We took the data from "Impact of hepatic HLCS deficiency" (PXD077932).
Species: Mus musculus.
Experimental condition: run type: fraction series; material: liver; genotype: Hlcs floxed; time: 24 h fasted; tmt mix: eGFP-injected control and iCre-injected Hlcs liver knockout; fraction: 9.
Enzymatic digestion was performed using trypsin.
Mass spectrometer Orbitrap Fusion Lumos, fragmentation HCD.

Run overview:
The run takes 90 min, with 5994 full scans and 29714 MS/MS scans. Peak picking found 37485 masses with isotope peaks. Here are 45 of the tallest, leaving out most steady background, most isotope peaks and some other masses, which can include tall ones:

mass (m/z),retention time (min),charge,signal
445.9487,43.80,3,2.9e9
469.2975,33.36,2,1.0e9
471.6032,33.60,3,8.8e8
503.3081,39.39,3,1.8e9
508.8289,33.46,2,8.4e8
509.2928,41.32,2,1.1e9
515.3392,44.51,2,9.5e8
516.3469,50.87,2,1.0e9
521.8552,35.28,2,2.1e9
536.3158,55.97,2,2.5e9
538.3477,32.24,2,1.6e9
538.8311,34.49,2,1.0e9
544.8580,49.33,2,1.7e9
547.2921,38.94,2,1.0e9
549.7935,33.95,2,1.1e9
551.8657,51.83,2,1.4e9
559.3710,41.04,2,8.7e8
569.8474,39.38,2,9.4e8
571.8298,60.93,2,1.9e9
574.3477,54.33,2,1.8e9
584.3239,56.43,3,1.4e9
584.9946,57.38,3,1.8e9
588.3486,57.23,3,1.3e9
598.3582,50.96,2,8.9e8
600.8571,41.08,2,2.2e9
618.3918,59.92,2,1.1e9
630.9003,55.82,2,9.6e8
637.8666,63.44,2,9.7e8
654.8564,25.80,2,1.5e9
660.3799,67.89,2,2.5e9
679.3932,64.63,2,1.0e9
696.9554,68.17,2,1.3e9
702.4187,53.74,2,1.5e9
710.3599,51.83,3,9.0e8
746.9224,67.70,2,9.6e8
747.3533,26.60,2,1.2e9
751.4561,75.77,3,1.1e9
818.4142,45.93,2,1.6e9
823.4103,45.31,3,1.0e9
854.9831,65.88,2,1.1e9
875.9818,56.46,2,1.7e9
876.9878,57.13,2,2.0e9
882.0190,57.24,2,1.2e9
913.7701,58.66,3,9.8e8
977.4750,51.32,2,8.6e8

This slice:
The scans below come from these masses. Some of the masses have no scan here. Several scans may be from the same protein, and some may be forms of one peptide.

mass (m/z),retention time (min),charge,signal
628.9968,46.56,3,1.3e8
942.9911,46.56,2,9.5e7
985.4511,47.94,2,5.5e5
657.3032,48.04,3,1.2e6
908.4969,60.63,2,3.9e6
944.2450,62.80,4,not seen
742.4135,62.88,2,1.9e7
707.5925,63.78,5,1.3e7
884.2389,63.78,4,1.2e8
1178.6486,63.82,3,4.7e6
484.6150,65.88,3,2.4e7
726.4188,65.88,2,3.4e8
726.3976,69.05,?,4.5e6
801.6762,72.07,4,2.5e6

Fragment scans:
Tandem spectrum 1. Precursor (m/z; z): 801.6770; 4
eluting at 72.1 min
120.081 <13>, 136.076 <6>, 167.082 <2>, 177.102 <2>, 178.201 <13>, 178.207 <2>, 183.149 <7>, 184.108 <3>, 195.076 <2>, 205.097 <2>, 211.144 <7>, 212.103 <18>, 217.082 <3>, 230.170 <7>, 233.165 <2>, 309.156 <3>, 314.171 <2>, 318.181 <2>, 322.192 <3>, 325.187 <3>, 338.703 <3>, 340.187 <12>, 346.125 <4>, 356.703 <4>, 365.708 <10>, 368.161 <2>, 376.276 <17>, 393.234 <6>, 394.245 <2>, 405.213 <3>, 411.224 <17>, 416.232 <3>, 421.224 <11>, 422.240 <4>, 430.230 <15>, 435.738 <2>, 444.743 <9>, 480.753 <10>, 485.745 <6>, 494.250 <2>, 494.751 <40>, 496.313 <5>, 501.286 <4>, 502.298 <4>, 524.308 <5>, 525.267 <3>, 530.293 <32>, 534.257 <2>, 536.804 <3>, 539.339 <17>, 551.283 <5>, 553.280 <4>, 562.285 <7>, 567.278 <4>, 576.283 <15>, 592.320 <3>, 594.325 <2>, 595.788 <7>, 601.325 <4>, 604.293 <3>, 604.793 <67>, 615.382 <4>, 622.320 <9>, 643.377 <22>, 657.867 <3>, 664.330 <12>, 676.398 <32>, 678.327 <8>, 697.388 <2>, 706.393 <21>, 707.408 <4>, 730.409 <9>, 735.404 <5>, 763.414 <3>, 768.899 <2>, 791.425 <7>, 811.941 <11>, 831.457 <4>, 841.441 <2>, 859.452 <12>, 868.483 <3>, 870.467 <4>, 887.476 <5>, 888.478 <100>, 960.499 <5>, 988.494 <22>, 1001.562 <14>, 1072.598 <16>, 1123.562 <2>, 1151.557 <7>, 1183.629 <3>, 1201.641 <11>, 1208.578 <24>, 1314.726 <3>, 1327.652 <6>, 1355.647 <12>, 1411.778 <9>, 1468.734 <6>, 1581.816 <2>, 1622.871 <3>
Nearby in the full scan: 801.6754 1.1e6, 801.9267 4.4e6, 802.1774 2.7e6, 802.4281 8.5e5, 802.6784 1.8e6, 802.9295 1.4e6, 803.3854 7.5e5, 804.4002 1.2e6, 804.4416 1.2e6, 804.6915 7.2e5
Fragment assignments:
y1 +K[TMT6plex]	376.276
y2 +Y	539.339
y3 +H	676.398
y3++	338.703
y4 +D	791.425
y5 +P	888.478
y5++	444.743
y6 +L	1001.562
y6++	501.286
y7 +A	1072.598
y7++	536.804
y8 +E	1201.641
y8++	601.325
y9 +L	1314.726
y9++	657.867
y10 +P	1411.778
y10++	706.393
y11++ +N	763.414
y12 +P	1622.871
y12++	811.941
y13++ +L	868.483
b1 +[TMT6plex]-Y	393.234
b2 +H	530.293
b3 +I	643.377
b3++	322.192
b4 +S	730.409
b4++	365.708
b5 +E	859.452
b5++	430.230
b6 +E	988.494
b6++	494.751
b7 +Y	1151.557
b7++	576.283
b8 +G	1208.578
b8++	604.793
b9 +F	1355.647
b9++	678.327
b10 +L	1468.734
b11 +L	1581.816
y5-H2O	870.467
y5-H2O++	435.738
y8-H2O	1183.629
y8-H2O++	592.320
y10-H2O++	697.388
b4-H2O++	356.703
b5-H2O	841.441
b5-H2O++	421.224
b6-H2O++	485.745
b7-H2O++	567.278
b8-H2O++	595.788
a2	502.298
a3	615.382
a5	831.457
a6	960.499
a7	1123.562
a9	1327.652
internal GF-CO	177.102
internal LP-CO	183.149
internal PN-CO	184.108
internal GF	205.097
internal LP	211.144
internal PN	212.103
internal SE	217.082
internal PNP	309.156
internal LEA	314.171
internal GFL	318.181
internal LPN	325.187
internal PLE	340.187
internal SEE	346.125
internal YGF	368.161
internal PLEA	411.224
internal LPNP	422.240
internal PLEAL	524.308
internal PNPLE	551.283
internal PNPLEA	622.320
Imm-F	120.081
Imm-Y	136.076
tag ion	230.170
Interpretation: [TMT6plex]-YHISEEYGFLLPNPLEALPDHYK[TMT6plex] (confidence 99%)
Protein: Indoleamine 2,3-dioxygenase 2 (Ido2, Q8R0V5)

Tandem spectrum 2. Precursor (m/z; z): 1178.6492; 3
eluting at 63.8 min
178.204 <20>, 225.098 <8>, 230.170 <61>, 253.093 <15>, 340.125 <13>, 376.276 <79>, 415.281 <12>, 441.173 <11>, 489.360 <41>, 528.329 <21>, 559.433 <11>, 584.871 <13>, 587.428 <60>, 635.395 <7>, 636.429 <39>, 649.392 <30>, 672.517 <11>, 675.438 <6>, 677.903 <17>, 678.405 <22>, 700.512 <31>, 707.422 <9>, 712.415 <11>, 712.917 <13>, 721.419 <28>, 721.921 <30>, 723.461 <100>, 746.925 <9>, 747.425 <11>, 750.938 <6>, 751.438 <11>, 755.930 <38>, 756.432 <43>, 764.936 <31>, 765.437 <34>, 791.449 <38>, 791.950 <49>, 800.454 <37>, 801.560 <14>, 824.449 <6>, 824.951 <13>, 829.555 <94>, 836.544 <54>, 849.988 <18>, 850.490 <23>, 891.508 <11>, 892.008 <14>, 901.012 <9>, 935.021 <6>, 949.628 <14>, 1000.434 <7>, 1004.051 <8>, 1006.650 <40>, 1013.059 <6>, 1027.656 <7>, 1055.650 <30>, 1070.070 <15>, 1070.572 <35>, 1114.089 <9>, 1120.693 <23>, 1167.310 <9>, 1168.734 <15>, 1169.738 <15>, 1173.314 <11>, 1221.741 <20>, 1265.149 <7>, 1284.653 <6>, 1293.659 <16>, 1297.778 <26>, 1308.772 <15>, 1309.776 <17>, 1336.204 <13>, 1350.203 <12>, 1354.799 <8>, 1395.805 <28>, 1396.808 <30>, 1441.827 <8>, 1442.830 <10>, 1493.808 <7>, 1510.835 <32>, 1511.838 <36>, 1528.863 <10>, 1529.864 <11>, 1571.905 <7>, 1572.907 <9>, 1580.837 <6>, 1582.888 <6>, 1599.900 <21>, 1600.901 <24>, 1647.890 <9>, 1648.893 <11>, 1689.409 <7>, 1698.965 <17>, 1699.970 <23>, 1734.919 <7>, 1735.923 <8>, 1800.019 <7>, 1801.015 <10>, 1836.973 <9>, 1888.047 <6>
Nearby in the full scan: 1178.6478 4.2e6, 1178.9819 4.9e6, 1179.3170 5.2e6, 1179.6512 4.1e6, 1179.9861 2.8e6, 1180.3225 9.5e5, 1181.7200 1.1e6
Fragment assignments:
y1 +K[TMT6plex]	376.276
y2 +I	489.360
y3 +F	636.429
y4 +S	723.461
y5 +I	836.544
y6 +L	949.628
y7 +G	1006.650
y8 +N	1120.693
y9 +T	1221.741
y10 +S	1308.772
y11 +S	1395.805
y12 +D	1510.835
y13 +H	1647.890
y13++	824.449
y14 +S	1734.919
b1 +[TMT6plex]-K[TMT6plex]	587.428
b2 +I	700.512
b3 +E	829.555
b3++	415.281
b5 +PE	1055.650
b5++	528.329
b6 +L	1168.734
b6++	584.871
b7 +E	1297.778
b7++	649.392
b8 +G	1354.799
b8++	677.903
b9 +S	1441.827
b9++	721.419
b10 +S	1528.863
b10++	764.936
b11 +A	1599.900
b11++	800.454
b12 +V	1698.965
b12++	849.988
b13 +T	1800.019
b16++ +SHD	1070.070
y12-NH3	1493.808
b9-H2O++	712.415
b10-NH3	1511.838
b11-H2O++	791.449
b13-H2O++	891.508
b14-H2O++	935.021
b15-NH3++	1004.051
b21-NH3++	1284.653
a1	559.433
a2	672.517
a3	801.560
a5	1027.656
a11	1571.905
internal SH	225.098
internal HD	253.093
internal SHD	340.125
internal TSHD	441.173
tag ion	230.170
b8++ iso1	678.405
b9-H2O++ iso1	712.917
b9++ iso1	721.921
b10++ iso1	765.437
b11-H2O++ iso1	791.950
b12++ iso1	850.490
b13-H2O++ iso1	892.008
b16++ iso1	1070.572
b6 iso1	1169.738
y10 iso1	1309.776
y11 iso1	1396.808
b9 iso1	1442.830
b10 iso1	1529.864
a11 iso1	1572.907
b11 iso1	1600.901
y13 iso1	1648.893
b12 iso1	1699.970
y14 iso1	1735.923
b13 iso1	1801.015
Interpretation: [TMT6plex]-K[TMT6plex]IEPELEGSSAVTSHDSSTNGLISFIK[TMT6plex] (confidence 99%)
Protein: Glucose-6-phosphate isomerase (Gpi, P06745)

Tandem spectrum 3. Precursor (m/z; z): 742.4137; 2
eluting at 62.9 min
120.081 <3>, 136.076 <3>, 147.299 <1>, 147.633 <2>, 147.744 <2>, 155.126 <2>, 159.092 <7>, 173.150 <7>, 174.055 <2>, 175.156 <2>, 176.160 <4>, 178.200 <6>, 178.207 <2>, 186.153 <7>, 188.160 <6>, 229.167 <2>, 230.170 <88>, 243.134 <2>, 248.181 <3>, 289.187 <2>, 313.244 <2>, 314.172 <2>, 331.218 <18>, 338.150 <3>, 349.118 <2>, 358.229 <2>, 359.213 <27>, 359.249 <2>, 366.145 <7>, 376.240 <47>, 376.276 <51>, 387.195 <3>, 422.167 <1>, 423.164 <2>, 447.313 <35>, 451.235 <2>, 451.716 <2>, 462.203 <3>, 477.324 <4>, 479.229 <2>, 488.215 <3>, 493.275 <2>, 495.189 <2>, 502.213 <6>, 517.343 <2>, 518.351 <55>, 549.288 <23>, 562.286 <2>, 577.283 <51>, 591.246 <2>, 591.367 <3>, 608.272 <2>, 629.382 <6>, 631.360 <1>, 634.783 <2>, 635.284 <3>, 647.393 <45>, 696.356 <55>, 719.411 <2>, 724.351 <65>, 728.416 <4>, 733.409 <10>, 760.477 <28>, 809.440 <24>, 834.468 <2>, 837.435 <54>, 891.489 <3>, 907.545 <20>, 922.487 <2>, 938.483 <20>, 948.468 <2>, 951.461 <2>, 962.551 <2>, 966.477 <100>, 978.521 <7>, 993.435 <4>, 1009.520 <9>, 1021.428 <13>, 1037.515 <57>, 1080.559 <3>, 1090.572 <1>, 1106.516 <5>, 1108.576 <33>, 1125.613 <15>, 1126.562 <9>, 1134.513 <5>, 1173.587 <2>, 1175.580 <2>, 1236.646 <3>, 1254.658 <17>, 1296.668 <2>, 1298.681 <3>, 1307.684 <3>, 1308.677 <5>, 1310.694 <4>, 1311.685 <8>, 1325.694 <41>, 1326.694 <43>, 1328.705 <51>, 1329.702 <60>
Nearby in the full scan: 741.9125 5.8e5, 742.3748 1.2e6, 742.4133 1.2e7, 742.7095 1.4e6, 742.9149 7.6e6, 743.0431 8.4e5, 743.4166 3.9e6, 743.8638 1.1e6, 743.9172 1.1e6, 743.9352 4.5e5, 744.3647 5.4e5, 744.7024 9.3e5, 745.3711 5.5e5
Fragment assignments:
y1 +K[TMT6plex]	376.276
y2 +A	447.313
y3 +A	518.351
y4 +E	647.393
y5 +L	760.477
y6 +F	907.545
y7 +W[Dioxidation]	1125.613
b1 +[TMT6plex]-E	359.213
b2 +W[Dioxidation]	577.283
b3 +F	724.351
b4 +L	837.435
b5 +E	966.477
b6 +A	1037.515
y1-NH3	359.249
y4-H2O	629.382
b5-H2O	948.468
a1	331.218
a2	549.288
a3	696.356
a4	809.440
a5	938.483
a6	1009.520
precursor-H2O++	733.409
internal LE	243.134
internal LEA	314.172
internal W[Dioxidation]F-CO	338.150
internal W[Dioxidation]F	366.145
internal W[Dioxidation]FL	479.229
internal W[Dioxidation]FLE	608.272
Imm-F	120.081
Imm-W	159.092
tag ion	230.170
Interpretation: [TMT6plex]-EW[Dioxidation]FLEAAK[TMT6plex] (confidence 90%)
Protein: Glucose-6-phosphate isomerase (Gpi, P06745)

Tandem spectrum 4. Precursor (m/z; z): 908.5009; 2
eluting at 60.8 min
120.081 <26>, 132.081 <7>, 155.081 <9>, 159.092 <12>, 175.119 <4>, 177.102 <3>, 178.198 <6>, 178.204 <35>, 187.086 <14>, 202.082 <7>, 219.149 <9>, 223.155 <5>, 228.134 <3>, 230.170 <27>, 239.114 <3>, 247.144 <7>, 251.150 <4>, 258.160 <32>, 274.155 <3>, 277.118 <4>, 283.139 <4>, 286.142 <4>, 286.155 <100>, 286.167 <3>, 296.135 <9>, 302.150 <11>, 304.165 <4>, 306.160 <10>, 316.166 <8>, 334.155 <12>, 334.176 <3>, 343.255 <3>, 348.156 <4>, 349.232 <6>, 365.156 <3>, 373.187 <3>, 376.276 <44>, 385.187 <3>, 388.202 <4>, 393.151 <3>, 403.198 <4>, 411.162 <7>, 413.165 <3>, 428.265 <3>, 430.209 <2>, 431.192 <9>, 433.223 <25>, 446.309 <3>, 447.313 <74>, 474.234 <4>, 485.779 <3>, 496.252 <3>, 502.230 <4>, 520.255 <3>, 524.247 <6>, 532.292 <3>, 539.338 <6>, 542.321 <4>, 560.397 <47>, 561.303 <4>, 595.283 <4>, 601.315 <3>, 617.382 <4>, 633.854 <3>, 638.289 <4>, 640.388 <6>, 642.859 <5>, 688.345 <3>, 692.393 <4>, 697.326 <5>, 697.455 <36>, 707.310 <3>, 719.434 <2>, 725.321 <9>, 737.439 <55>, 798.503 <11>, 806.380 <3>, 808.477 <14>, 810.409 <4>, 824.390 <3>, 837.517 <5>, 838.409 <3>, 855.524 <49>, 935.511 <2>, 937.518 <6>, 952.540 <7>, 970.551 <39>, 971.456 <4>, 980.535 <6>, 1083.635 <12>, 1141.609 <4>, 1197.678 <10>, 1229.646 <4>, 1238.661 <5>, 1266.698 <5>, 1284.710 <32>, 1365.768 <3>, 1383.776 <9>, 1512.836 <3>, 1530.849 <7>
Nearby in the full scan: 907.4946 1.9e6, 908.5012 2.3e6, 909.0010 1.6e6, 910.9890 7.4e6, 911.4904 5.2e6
Fragment assignments:
y1 +K[TMT6plex]	376.276
y2 +A	447.313
y3 +I	560.397
y4 +H	697.455
y5 +T	798.503
y6 +G	855.524
y7 +D	970.551
y7++	485.779
y8 +I	1083.635
y8++	542.321
y9 +N	1197.678
y10 +S	1284.710
y10++	642.859
y11 +V	1383.776
y11++	692.393
y12 +F	1530.849
b2 +VW	286.155
b3 +F	433.223
b4 +V	532.292
y6-H2O	837.517
y7-H2O	952.540
y10-H2O	1266.698
y10-H2O++	633.854
y11-H2O	1365.768
y12-H2O	1512.836
b5-H2O	601.315
a2	258.160
internal SN	202.082
internal FV-CO	219.149
internal HI-CO	223.155
internal NI	228.134
internal TH	239.114
internal FV	247.144
internal HI	251.150
internal GTH	296.135
internal WF-CO	306.160
internal FVS-H2O	316.166
internal WF	334.155
internal FVS	334.176
internal DGTH	411.162
internal WFVS	520.255
Imm-F	120.081
Imm-W	159.092
tag ion	230.170
Interpretation: VWFVSNIDGTHIAK[TMT6plex] (confidence 99%)
Protein: Glucose-6-phosphate isomerase (Gpi, P06745)

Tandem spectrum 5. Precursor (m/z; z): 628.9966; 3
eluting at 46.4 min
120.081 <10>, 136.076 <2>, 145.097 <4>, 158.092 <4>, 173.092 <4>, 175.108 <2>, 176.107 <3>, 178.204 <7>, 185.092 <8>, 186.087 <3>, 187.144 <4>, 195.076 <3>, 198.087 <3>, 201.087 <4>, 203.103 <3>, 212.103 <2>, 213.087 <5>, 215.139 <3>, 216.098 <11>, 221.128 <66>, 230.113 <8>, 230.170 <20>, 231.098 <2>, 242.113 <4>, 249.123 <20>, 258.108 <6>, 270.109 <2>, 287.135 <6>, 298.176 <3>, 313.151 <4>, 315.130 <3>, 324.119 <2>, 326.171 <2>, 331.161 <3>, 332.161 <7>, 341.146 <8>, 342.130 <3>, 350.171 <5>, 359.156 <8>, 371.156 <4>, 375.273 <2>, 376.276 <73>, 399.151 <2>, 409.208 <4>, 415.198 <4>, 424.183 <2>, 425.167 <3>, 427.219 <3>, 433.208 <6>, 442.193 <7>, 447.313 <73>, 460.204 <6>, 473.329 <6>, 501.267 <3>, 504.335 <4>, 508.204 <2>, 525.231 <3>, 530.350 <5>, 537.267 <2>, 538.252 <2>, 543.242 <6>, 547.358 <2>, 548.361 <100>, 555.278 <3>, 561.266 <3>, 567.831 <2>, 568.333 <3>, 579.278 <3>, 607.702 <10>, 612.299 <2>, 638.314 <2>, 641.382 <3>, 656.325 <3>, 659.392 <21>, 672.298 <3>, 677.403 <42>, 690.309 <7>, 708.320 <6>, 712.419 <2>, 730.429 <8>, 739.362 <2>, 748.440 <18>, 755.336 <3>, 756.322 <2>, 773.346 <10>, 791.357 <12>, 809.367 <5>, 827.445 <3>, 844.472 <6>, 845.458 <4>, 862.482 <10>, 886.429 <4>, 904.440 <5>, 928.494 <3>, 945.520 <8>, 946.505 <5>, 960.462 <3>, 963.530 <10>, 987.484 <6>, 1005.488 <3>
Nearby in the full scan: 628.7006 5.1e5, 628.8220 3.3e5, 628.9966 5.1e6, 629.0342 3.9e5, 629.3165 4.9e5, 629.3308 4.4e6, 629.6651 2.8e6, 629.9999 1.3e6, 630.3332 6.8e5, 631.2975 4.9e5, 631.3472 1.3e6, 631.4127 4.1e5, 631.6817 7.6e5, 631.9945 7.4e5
Fragment assignments:
y1 +K[TMT6plex]	376.276
y2 +A	447.313
y3 +T	548.361
y4 +E	677.403
y5 +A	748.440
y6 +N	862.482
y7 +T	963.530
b2 +TF	249.123
b3 +T	350.171
b5 +TQ	579.278
b6 +E	708.320
b7 +T	809.367
y3-H2O	530.350
y4-H2O	659.392
y5-H2O	730.429
y6-H2O	844.472
y6-NH3	845.458
y7-H2O	945.520
y7-NH3	946.505
b3-H2O	332.161
b4-H2O	433.208
b5-H2O	561.266
b6-H2O	690.309
b7-H2O	791.357
b8-H2O	904.440
b9-H2O	1005.488
a2	221.128
internal TA-CO	145.097
internal NA-CO	158.092
internal TA	173.092
internal TT-CO	175.108
internal TT-H2O	185.092
internal NA	186.087
internal TI-CO	187.144
internal TN-H2O	198.087
internal AE	201.087
internal TT	203.103
internal TQ-H2O	212.103
internal ET-H2O	213.087
internal TI	215.139
internal TN	216.098
internal TQ	230.113
internal ET	231.098
internal QE	258.108
internal TNA	287.135
internal TTQ-H2O	313.151
internal NAE	315.130
internal TTQ	331.161
internal TQE-H2O	341.146
internal TQE	359.156
internal TTQE	460.204
Imm-F	120.081
tag ion	230.170
Interpretation: TFTTQETITNAETAK[TMT6plex] (confidence 99%)
Protein: Glucose-6-phosphate isomerase (Gpi, P06745)

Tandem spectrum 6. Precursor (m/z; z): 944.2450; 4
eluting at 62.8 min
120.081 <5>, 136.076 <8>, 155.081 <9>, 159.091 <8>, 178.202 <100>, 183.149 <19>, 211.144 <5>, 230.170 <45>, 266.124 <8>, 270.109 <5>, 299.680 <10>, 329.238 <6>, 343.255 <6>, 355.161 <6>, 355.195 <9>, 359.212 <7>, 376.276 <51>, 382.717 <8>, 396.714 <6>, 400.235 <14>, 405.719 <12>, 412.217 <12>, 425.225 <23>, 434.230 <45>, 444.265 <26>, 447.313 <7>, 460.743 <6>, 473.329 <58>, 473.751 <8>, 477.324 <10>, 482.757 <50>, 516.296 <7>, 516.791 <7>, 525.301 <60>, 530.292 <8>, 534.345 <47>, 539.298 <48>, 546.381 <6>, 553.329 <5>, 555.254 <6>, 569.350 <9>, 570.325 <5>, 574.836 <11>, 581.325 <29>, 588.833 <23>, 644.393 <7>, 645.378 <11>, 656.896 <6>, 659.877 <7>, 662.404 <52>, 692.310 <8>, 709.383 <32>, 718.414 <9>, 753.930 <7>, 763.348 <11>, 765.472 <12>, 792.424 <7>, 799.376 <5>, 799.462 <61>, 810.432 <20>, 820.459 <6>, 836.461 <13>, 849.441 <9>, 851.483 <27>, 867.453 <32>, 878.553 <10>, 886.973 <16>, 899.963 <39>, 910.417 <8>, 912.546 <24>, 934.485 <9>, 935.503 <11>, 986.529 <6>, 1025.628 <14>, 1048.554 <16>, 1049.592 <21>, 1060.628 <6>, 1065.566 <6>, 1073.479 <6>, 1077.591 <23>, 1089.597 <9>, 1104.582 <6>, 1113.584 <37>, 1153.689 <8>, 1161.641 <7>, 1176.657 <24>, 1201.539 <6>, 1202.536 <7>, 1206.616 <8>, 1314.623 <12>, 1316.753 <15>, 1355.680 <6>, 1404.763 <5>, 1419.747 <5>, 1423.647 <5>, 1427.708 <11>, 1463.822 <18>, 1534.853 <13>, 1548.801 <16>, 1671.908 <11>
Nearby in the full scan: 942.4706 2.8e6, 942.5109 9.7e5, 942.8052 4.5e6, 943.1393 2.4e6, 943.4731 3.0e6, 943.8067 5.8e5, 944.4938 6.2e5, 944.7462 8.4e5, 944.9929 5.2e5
Fragment assignments:
y1 +K[TMT6plex]	376.276
y2 +T	477.324
y3 +G	534.345
y4 +Q	662.404
y5 +H	799.462
y5++	400.235
y6 +I	912.546
y7 +L	1025.628
y8 +Q	1153.689
y9 +Y	1316.753
y10 +F	1463.822
y11 +A	1534.853
y12 +H	1671.908
y12++	836.461
y18++	1113.584
y20++ +GE	1206.616
b1 +[TMT6plex]-V	329.238
b2 +D	444.265
b3 +H	581.325
b4 +Q	709.383
b4++	355.195
b5 +T	810.432
b5++	405.719
b6 +G	867.453
b6++	434.230
b7++ +P	482.757
b8 +I	1077.591
b8++	539.298
b9 +V	1176.657
b9++	588.833
b11 +WG	1419.747
b12 +E	1548.801
y4-H2O	644.393
y4-NH3	645.378
y18-H2O++	1104.582
b5-H2O	792.424
b5-H2O++	396.714
b6-H2O	849.441
b6-H2O++	425.225
b7-H2O++	473.751
b8-H2O++	530.292
a3	553.329
a8	1049.592
internal GP	155.081
internal PI-CO	183.149
internal PI	211.144
internal HQ	266.124
internal PGTNGQ	555.254
Imm-F	120.081
Imm-Y	136.076
Imm-W	159.091
tag ion	230.170
Interpretation: [TMT6plex]-VDHQTGPIVWGEPGTNGQHAFYQLIHQGTK[TMT6plex] (confidence 99%)
Protein: Glucose-6-phosphate isomerase (Gpi, P06745)

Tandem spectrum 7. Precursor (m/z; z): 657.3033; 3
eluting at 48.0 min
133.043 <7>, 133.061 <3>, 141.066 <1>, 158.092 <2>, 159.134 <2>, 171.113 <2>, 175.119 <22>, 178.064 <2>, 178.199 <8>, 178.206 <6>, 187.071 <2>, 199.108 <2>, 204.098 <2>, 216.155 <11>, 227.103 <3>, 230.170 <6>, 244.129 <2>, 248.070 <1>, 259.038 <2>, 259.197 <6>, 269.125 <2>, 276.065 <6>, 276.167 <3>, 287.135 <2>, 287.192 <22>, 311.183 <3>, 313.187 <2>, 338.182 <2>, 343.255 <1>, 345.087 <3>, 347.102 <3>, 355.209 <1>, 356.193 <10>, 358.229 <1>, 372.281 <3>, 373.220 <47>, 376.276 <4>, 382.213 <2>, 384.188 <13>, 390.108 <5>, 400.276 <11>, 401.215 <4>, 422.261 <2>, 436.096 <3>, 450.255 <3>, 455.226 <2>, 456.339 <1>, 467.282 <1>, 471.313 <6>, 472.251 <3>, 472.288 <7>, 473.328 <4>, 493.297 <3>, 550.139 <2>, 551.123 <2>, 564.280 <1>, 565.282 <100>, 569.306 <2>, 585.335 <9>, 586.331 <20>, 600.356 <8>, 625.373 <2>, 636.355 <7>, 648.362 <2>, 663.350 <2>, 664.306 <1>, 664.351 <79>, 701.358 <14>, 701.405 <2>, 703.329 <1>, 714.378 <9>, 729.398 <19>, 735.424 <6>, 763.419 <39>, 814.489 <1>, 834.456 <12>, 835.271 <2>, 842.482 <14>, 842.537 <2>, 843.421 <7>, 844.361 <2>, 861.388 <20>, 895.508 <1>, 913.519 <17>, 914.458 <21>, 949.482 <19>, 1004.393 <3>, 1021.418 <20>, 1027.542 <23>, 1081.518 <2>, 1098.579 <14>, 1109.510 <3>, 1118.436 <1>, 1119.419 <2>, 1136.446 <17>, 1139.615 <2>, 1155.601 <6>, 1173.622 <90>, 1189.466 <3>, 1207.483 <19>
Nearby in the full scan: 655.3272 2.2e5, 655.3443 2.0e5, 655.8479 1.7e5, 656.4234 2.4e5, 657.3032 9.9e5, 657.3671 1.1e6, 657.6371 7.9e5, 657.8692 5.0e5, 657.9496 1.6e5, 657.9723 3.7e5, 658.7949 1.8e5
Fragment assignments:
y1 +R	175.119
y2 +T	276.167
y3 +P	373.220
y4 +V	472.288
y5 +N	586.331
y6 +D	701.358
y7 +C[Carbamidomethyl]	861.388
y8 +C[Carbamidomethyl]	1021.418
y9 +D	1136.446
y10 +A	1207.483
b1 +[TMT6plex]-G	287.192
b2 +Y	450.255
b3 +D	565.282
b4 +V	664.351
b5 +V	763.419
b6 +A	834.456
b7 +D	949.482
b8 +C[Carbamidomethyl]	1109.510
y1-NH3	158.092
y3-H2O	355.209
y3-NH3	356.193
y5-NH3	569.306
y7-NH3	844.361
y8-NH3	1004.393
y9-H2O	1118.436
y9-NH3	1119.419
y10-H2O	1189.466
a1	259.197
a2	422.261
a4	636.355
a5	735.424
a8	1081.518
internal VA	171.113
internal AD	187.071
internal PT	199.108
internal DC[Carbamidomethyl]-CO	248.070
internal DC[Carbamidomethyl]	276.065
internal ADC[Carbamidomethyl]	347.102
internal C[Carbamidomethyl]DN	390.108
internal DC[Carbamidomethyl]C[Carbamidomethyl]	436.096
internal C[Carbamidomethyl]C[Carbamidomethyl]DN	550.139
internal DC[Carbamidomethyl]C[Carbamidomethyl]D	551.123
Imm-C(cam)	133.043
tag ion	230.170
Interpretation: [TMT6plex]-GYDVVADC[Carbamidomethyl]C[Carbamidomethyl]DNVPTR (confidence 99%)
Protein: Adenylyltransferase and sulfurtransferase MOCS3 (Mocs3, A2BDX3)

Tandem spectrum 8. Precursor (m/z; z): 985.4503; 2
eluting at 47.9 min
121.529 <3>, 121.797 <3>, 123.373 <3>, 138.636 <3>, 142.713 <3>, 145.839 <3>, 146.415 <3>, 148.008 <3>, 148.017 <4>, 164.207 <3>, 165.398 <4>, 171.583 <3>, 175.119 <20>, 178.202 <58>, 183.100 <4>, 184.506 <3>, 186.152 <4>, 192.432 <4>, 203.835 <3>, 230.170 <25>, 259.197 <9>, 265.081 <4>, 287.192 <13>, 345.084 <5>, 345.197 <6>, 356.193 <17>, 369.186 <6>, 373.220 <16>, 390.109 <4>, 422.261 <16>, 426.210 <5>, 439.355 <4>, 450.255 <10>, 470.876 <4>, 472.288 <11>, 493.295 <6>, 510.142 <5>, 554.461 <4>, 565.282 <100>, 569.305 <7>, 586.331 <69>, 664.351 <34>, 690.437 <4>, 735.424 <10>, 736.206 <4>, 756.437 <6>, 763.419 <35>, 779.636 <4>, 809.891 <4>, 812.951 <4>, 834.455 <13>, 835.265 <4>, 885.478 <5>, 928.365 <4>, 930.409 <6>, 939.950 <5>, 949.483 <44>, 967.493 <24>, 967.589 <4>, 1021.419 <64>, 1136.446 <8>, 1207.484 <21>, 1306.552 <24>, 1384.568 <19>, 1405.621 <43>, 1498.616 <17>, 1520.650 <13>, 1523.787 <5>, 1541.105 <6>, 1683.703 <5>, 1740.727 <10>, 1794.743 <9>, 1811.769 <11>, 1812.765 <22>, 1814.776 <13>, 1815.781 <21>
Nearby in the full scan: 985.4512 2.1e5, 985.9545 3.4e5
Same neutral mass as scan 7, at another charge and at about the same time. Shared peaks include that scan's b7, y1, y3, y4, y5, y8, y9 and y10.
Fragment assignments:
y1 +R	175.119
y3 +PT	373.220
y4 +V	472.288
y5 +N	586.331
y8 +C[Carbamidomethyl]C[Carbamidomethyl]D	1021.419
y9 +D	1136.446
y10 +A	1207.484
y11 +V	1306.552
y12 +V	1405.621
y13 +D	1520.650
y14 +Y	1683.703
b1 +[TMT6plex]-G	287.192
b2 +Y	450.255
b3 +D	565.282
b4 +V	664.351
b5 +V	763.419
b6 +A	834.455
b7 +D	949.483
b10 +C[Carbamidomethyl]C[Carbamidomethyl]D	1384.568
b11 +N	1498.616
y3-NH3	356.193
y5-NH3	569.305
a1	259.197
a2	422.261
a5	735.424
internal C[Carbamidomethyl]DN	390.109
tag ion	230.170
Interpretation: [TMT6plex]-GYDVVADC[Carbamidomethyl]C[Carbamidomethyl]DNVPTR (confidence 99%)
Protein: Adenylyltransferase and sulfurtransferase MOCS3 (Mocs3, A2BDX3)

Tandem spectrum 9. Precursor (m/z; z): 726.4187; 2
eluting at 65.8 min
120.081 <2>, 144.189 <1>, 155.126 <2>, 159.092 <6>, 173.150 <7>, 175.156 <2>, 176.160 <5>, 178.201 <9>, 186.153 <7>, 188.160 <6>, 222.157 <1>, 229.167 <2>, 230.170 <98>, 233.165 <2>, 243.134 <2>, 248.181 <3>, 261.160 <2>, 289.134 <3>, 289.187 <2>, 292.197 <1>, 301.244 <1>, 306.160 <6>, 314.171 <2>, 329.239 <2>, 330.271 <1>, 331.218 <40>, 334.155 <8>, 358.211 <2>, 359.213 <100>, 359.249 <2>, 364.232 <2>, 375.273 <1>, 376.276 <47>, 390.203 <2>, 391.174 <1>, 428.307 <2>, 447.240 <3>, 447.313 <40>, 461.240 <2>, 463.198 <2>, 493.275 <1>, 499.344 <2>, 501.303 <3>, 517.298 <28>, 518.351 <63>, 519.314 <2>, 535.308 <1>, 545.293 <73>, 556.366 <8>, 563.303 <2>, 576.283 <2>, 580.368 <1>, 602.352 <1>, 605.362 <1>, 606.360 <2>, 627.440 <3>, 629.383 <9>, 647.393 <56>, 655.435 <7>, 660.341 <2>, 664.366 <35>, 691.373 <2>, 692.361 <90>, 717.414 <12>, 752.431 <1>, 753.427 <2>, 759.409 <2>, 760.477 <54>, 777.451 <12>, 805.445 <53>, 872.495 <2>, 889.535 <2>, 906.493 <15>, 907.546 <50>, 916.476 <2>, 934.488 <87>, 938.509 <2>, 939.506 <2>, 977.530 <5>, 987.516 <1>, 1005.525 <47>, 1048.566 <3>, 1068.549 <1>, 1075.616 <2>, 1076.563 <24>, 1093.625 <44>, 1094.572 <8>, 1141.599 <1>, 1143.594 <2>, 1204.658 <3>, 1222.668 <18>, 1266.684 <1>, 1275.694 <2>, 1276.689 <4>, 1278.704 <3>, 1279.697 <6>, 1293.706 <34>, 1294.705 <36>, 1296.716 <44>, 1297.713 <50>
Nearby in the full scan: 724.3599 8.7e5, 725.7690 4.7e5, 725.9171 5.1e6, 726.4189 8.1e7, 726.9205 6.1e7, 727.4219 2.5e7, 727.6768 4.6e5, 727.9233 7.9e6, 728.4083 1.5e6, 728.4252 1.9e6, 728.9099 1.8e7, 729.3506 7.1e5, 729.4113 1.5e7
Relative to scan 3, the neutral mass is about 31.99 Da lighter. The peaks in common include scan 3's b1, y1, y2, y3, y4, y5 and y6. Shifted by that mass: scan 3's b2 to 545.293, b3 to 692.361, b4 to 805.445, b5 to 934.488, b6 to 1005.525.
Fragment assignments:
y1 +K[TMT6plex]	376.276
y2 +A	447.313
y3 +A	518.351
y4 +E	647.393
y5 +L	760.477
y6 +F	907.546
y7 +W	1093.625
b1 +[TMT6plex]-E	359.213
b2 +W	545.293
b3 +F	692.361
b4 +L	805.445
b5 +E	934.488
b6 +A	1005.525
b7 +A	1076.563
y1-NH3	359.249
y4-H2O	629.383
y6-H2O	889.535
y7-H2O	1075.616
b5-H2O	916.476
b6-H2O	987.516
a1	331.218
a2	517.298
a3	664.366
a4	777.451
a5	906.493
a6	977.530
a7	1048.566
precursor-H2O++	717.414
internal FL-CO	233.165
internal LE	243.134
internal FL	261.160
internal WF-CO	306.160
internal LEA	314.171
internal WF	334.155
internal FLE	390.203
internal WFL	447.240
internal FLEA	461.240
internal WFLE	576.283
Imm-F	120.081
Imm-W	159.092
tag ion	230.170
Interpretation: [TMT6plex]-EWFLEAAK[TMT6plex] (confidence 99%)
Protein: Glucose-6-phosphate isomerase (Gpi, P06745)

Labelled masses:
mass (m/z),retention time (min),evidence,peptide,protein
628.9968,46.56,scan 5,TFTTQETITNAETAK[TMT6plex],Gpi
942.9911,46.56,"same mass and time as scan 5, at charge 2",TFTTQETITNAETAK[TMT6plex],Gpi
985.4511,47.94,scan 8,[TMT6plex]-GYDVVADC[Carbamidomethyl]C[Carbamidomethyl]DNVPTR,Mocs3
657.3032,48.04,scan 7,[TMT6plex]-GYDVVADC[Carbamidomethyl]C[Carbamidomethyl]DNVPTR,Mocs3
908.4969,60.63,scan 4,VWFVSNIDGTHIAK[TMT6plex],Gpi
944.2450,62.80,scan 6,[TMT6plex]-VDHQTGPIVWGEPGTNGQHAFYQLIHQGTK[TMT6plex],Gpi
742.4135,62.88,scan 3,[TMT6plex]-EW[Dioxidation]FLEAAK[TMT6plex],Gpi
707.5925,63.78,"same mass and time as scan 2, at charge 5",[TMT6plex]-K[TMT6plex]IEPELEGSSAVTSHDSSTNGLISFIK[TMT6plex],Gpi
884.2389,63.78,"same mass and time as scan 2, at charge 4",[TMT6plex]-K[TMT6plex]IEPELEGSSAVTSHDSSTNGLISFIK[TMT6plex],Gpi
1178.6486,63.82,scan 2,[TMT6plex]-K[TMT6plex]IEPELEGSSAVTSHDSSTNGLISFIK[TMT6plex],Gpi
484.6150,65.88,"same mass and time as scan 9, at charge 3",[TMT6plex]-EWFLEAAK[TMT6plex],Gpi
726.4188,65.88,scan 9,[TMT6plex]-EWFLEAAK[TMT6plex],Gpi
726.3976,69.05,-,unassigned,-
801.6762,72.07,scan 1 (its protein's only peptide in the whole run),[TMT6plex]-YHISEEYGFLLPNPLEALPDHYK[TMT6plex],Ido2 (rests on one peptide)

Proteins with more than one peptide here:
- Scans 2, 3, 4, 5, 6 and 9: 5 peptides of Glucose-6-phosphate isomerase (Gpi, P06745). These scans cover residues 181-194, 212-234, 371-400 and 524-550 of its 558 residues.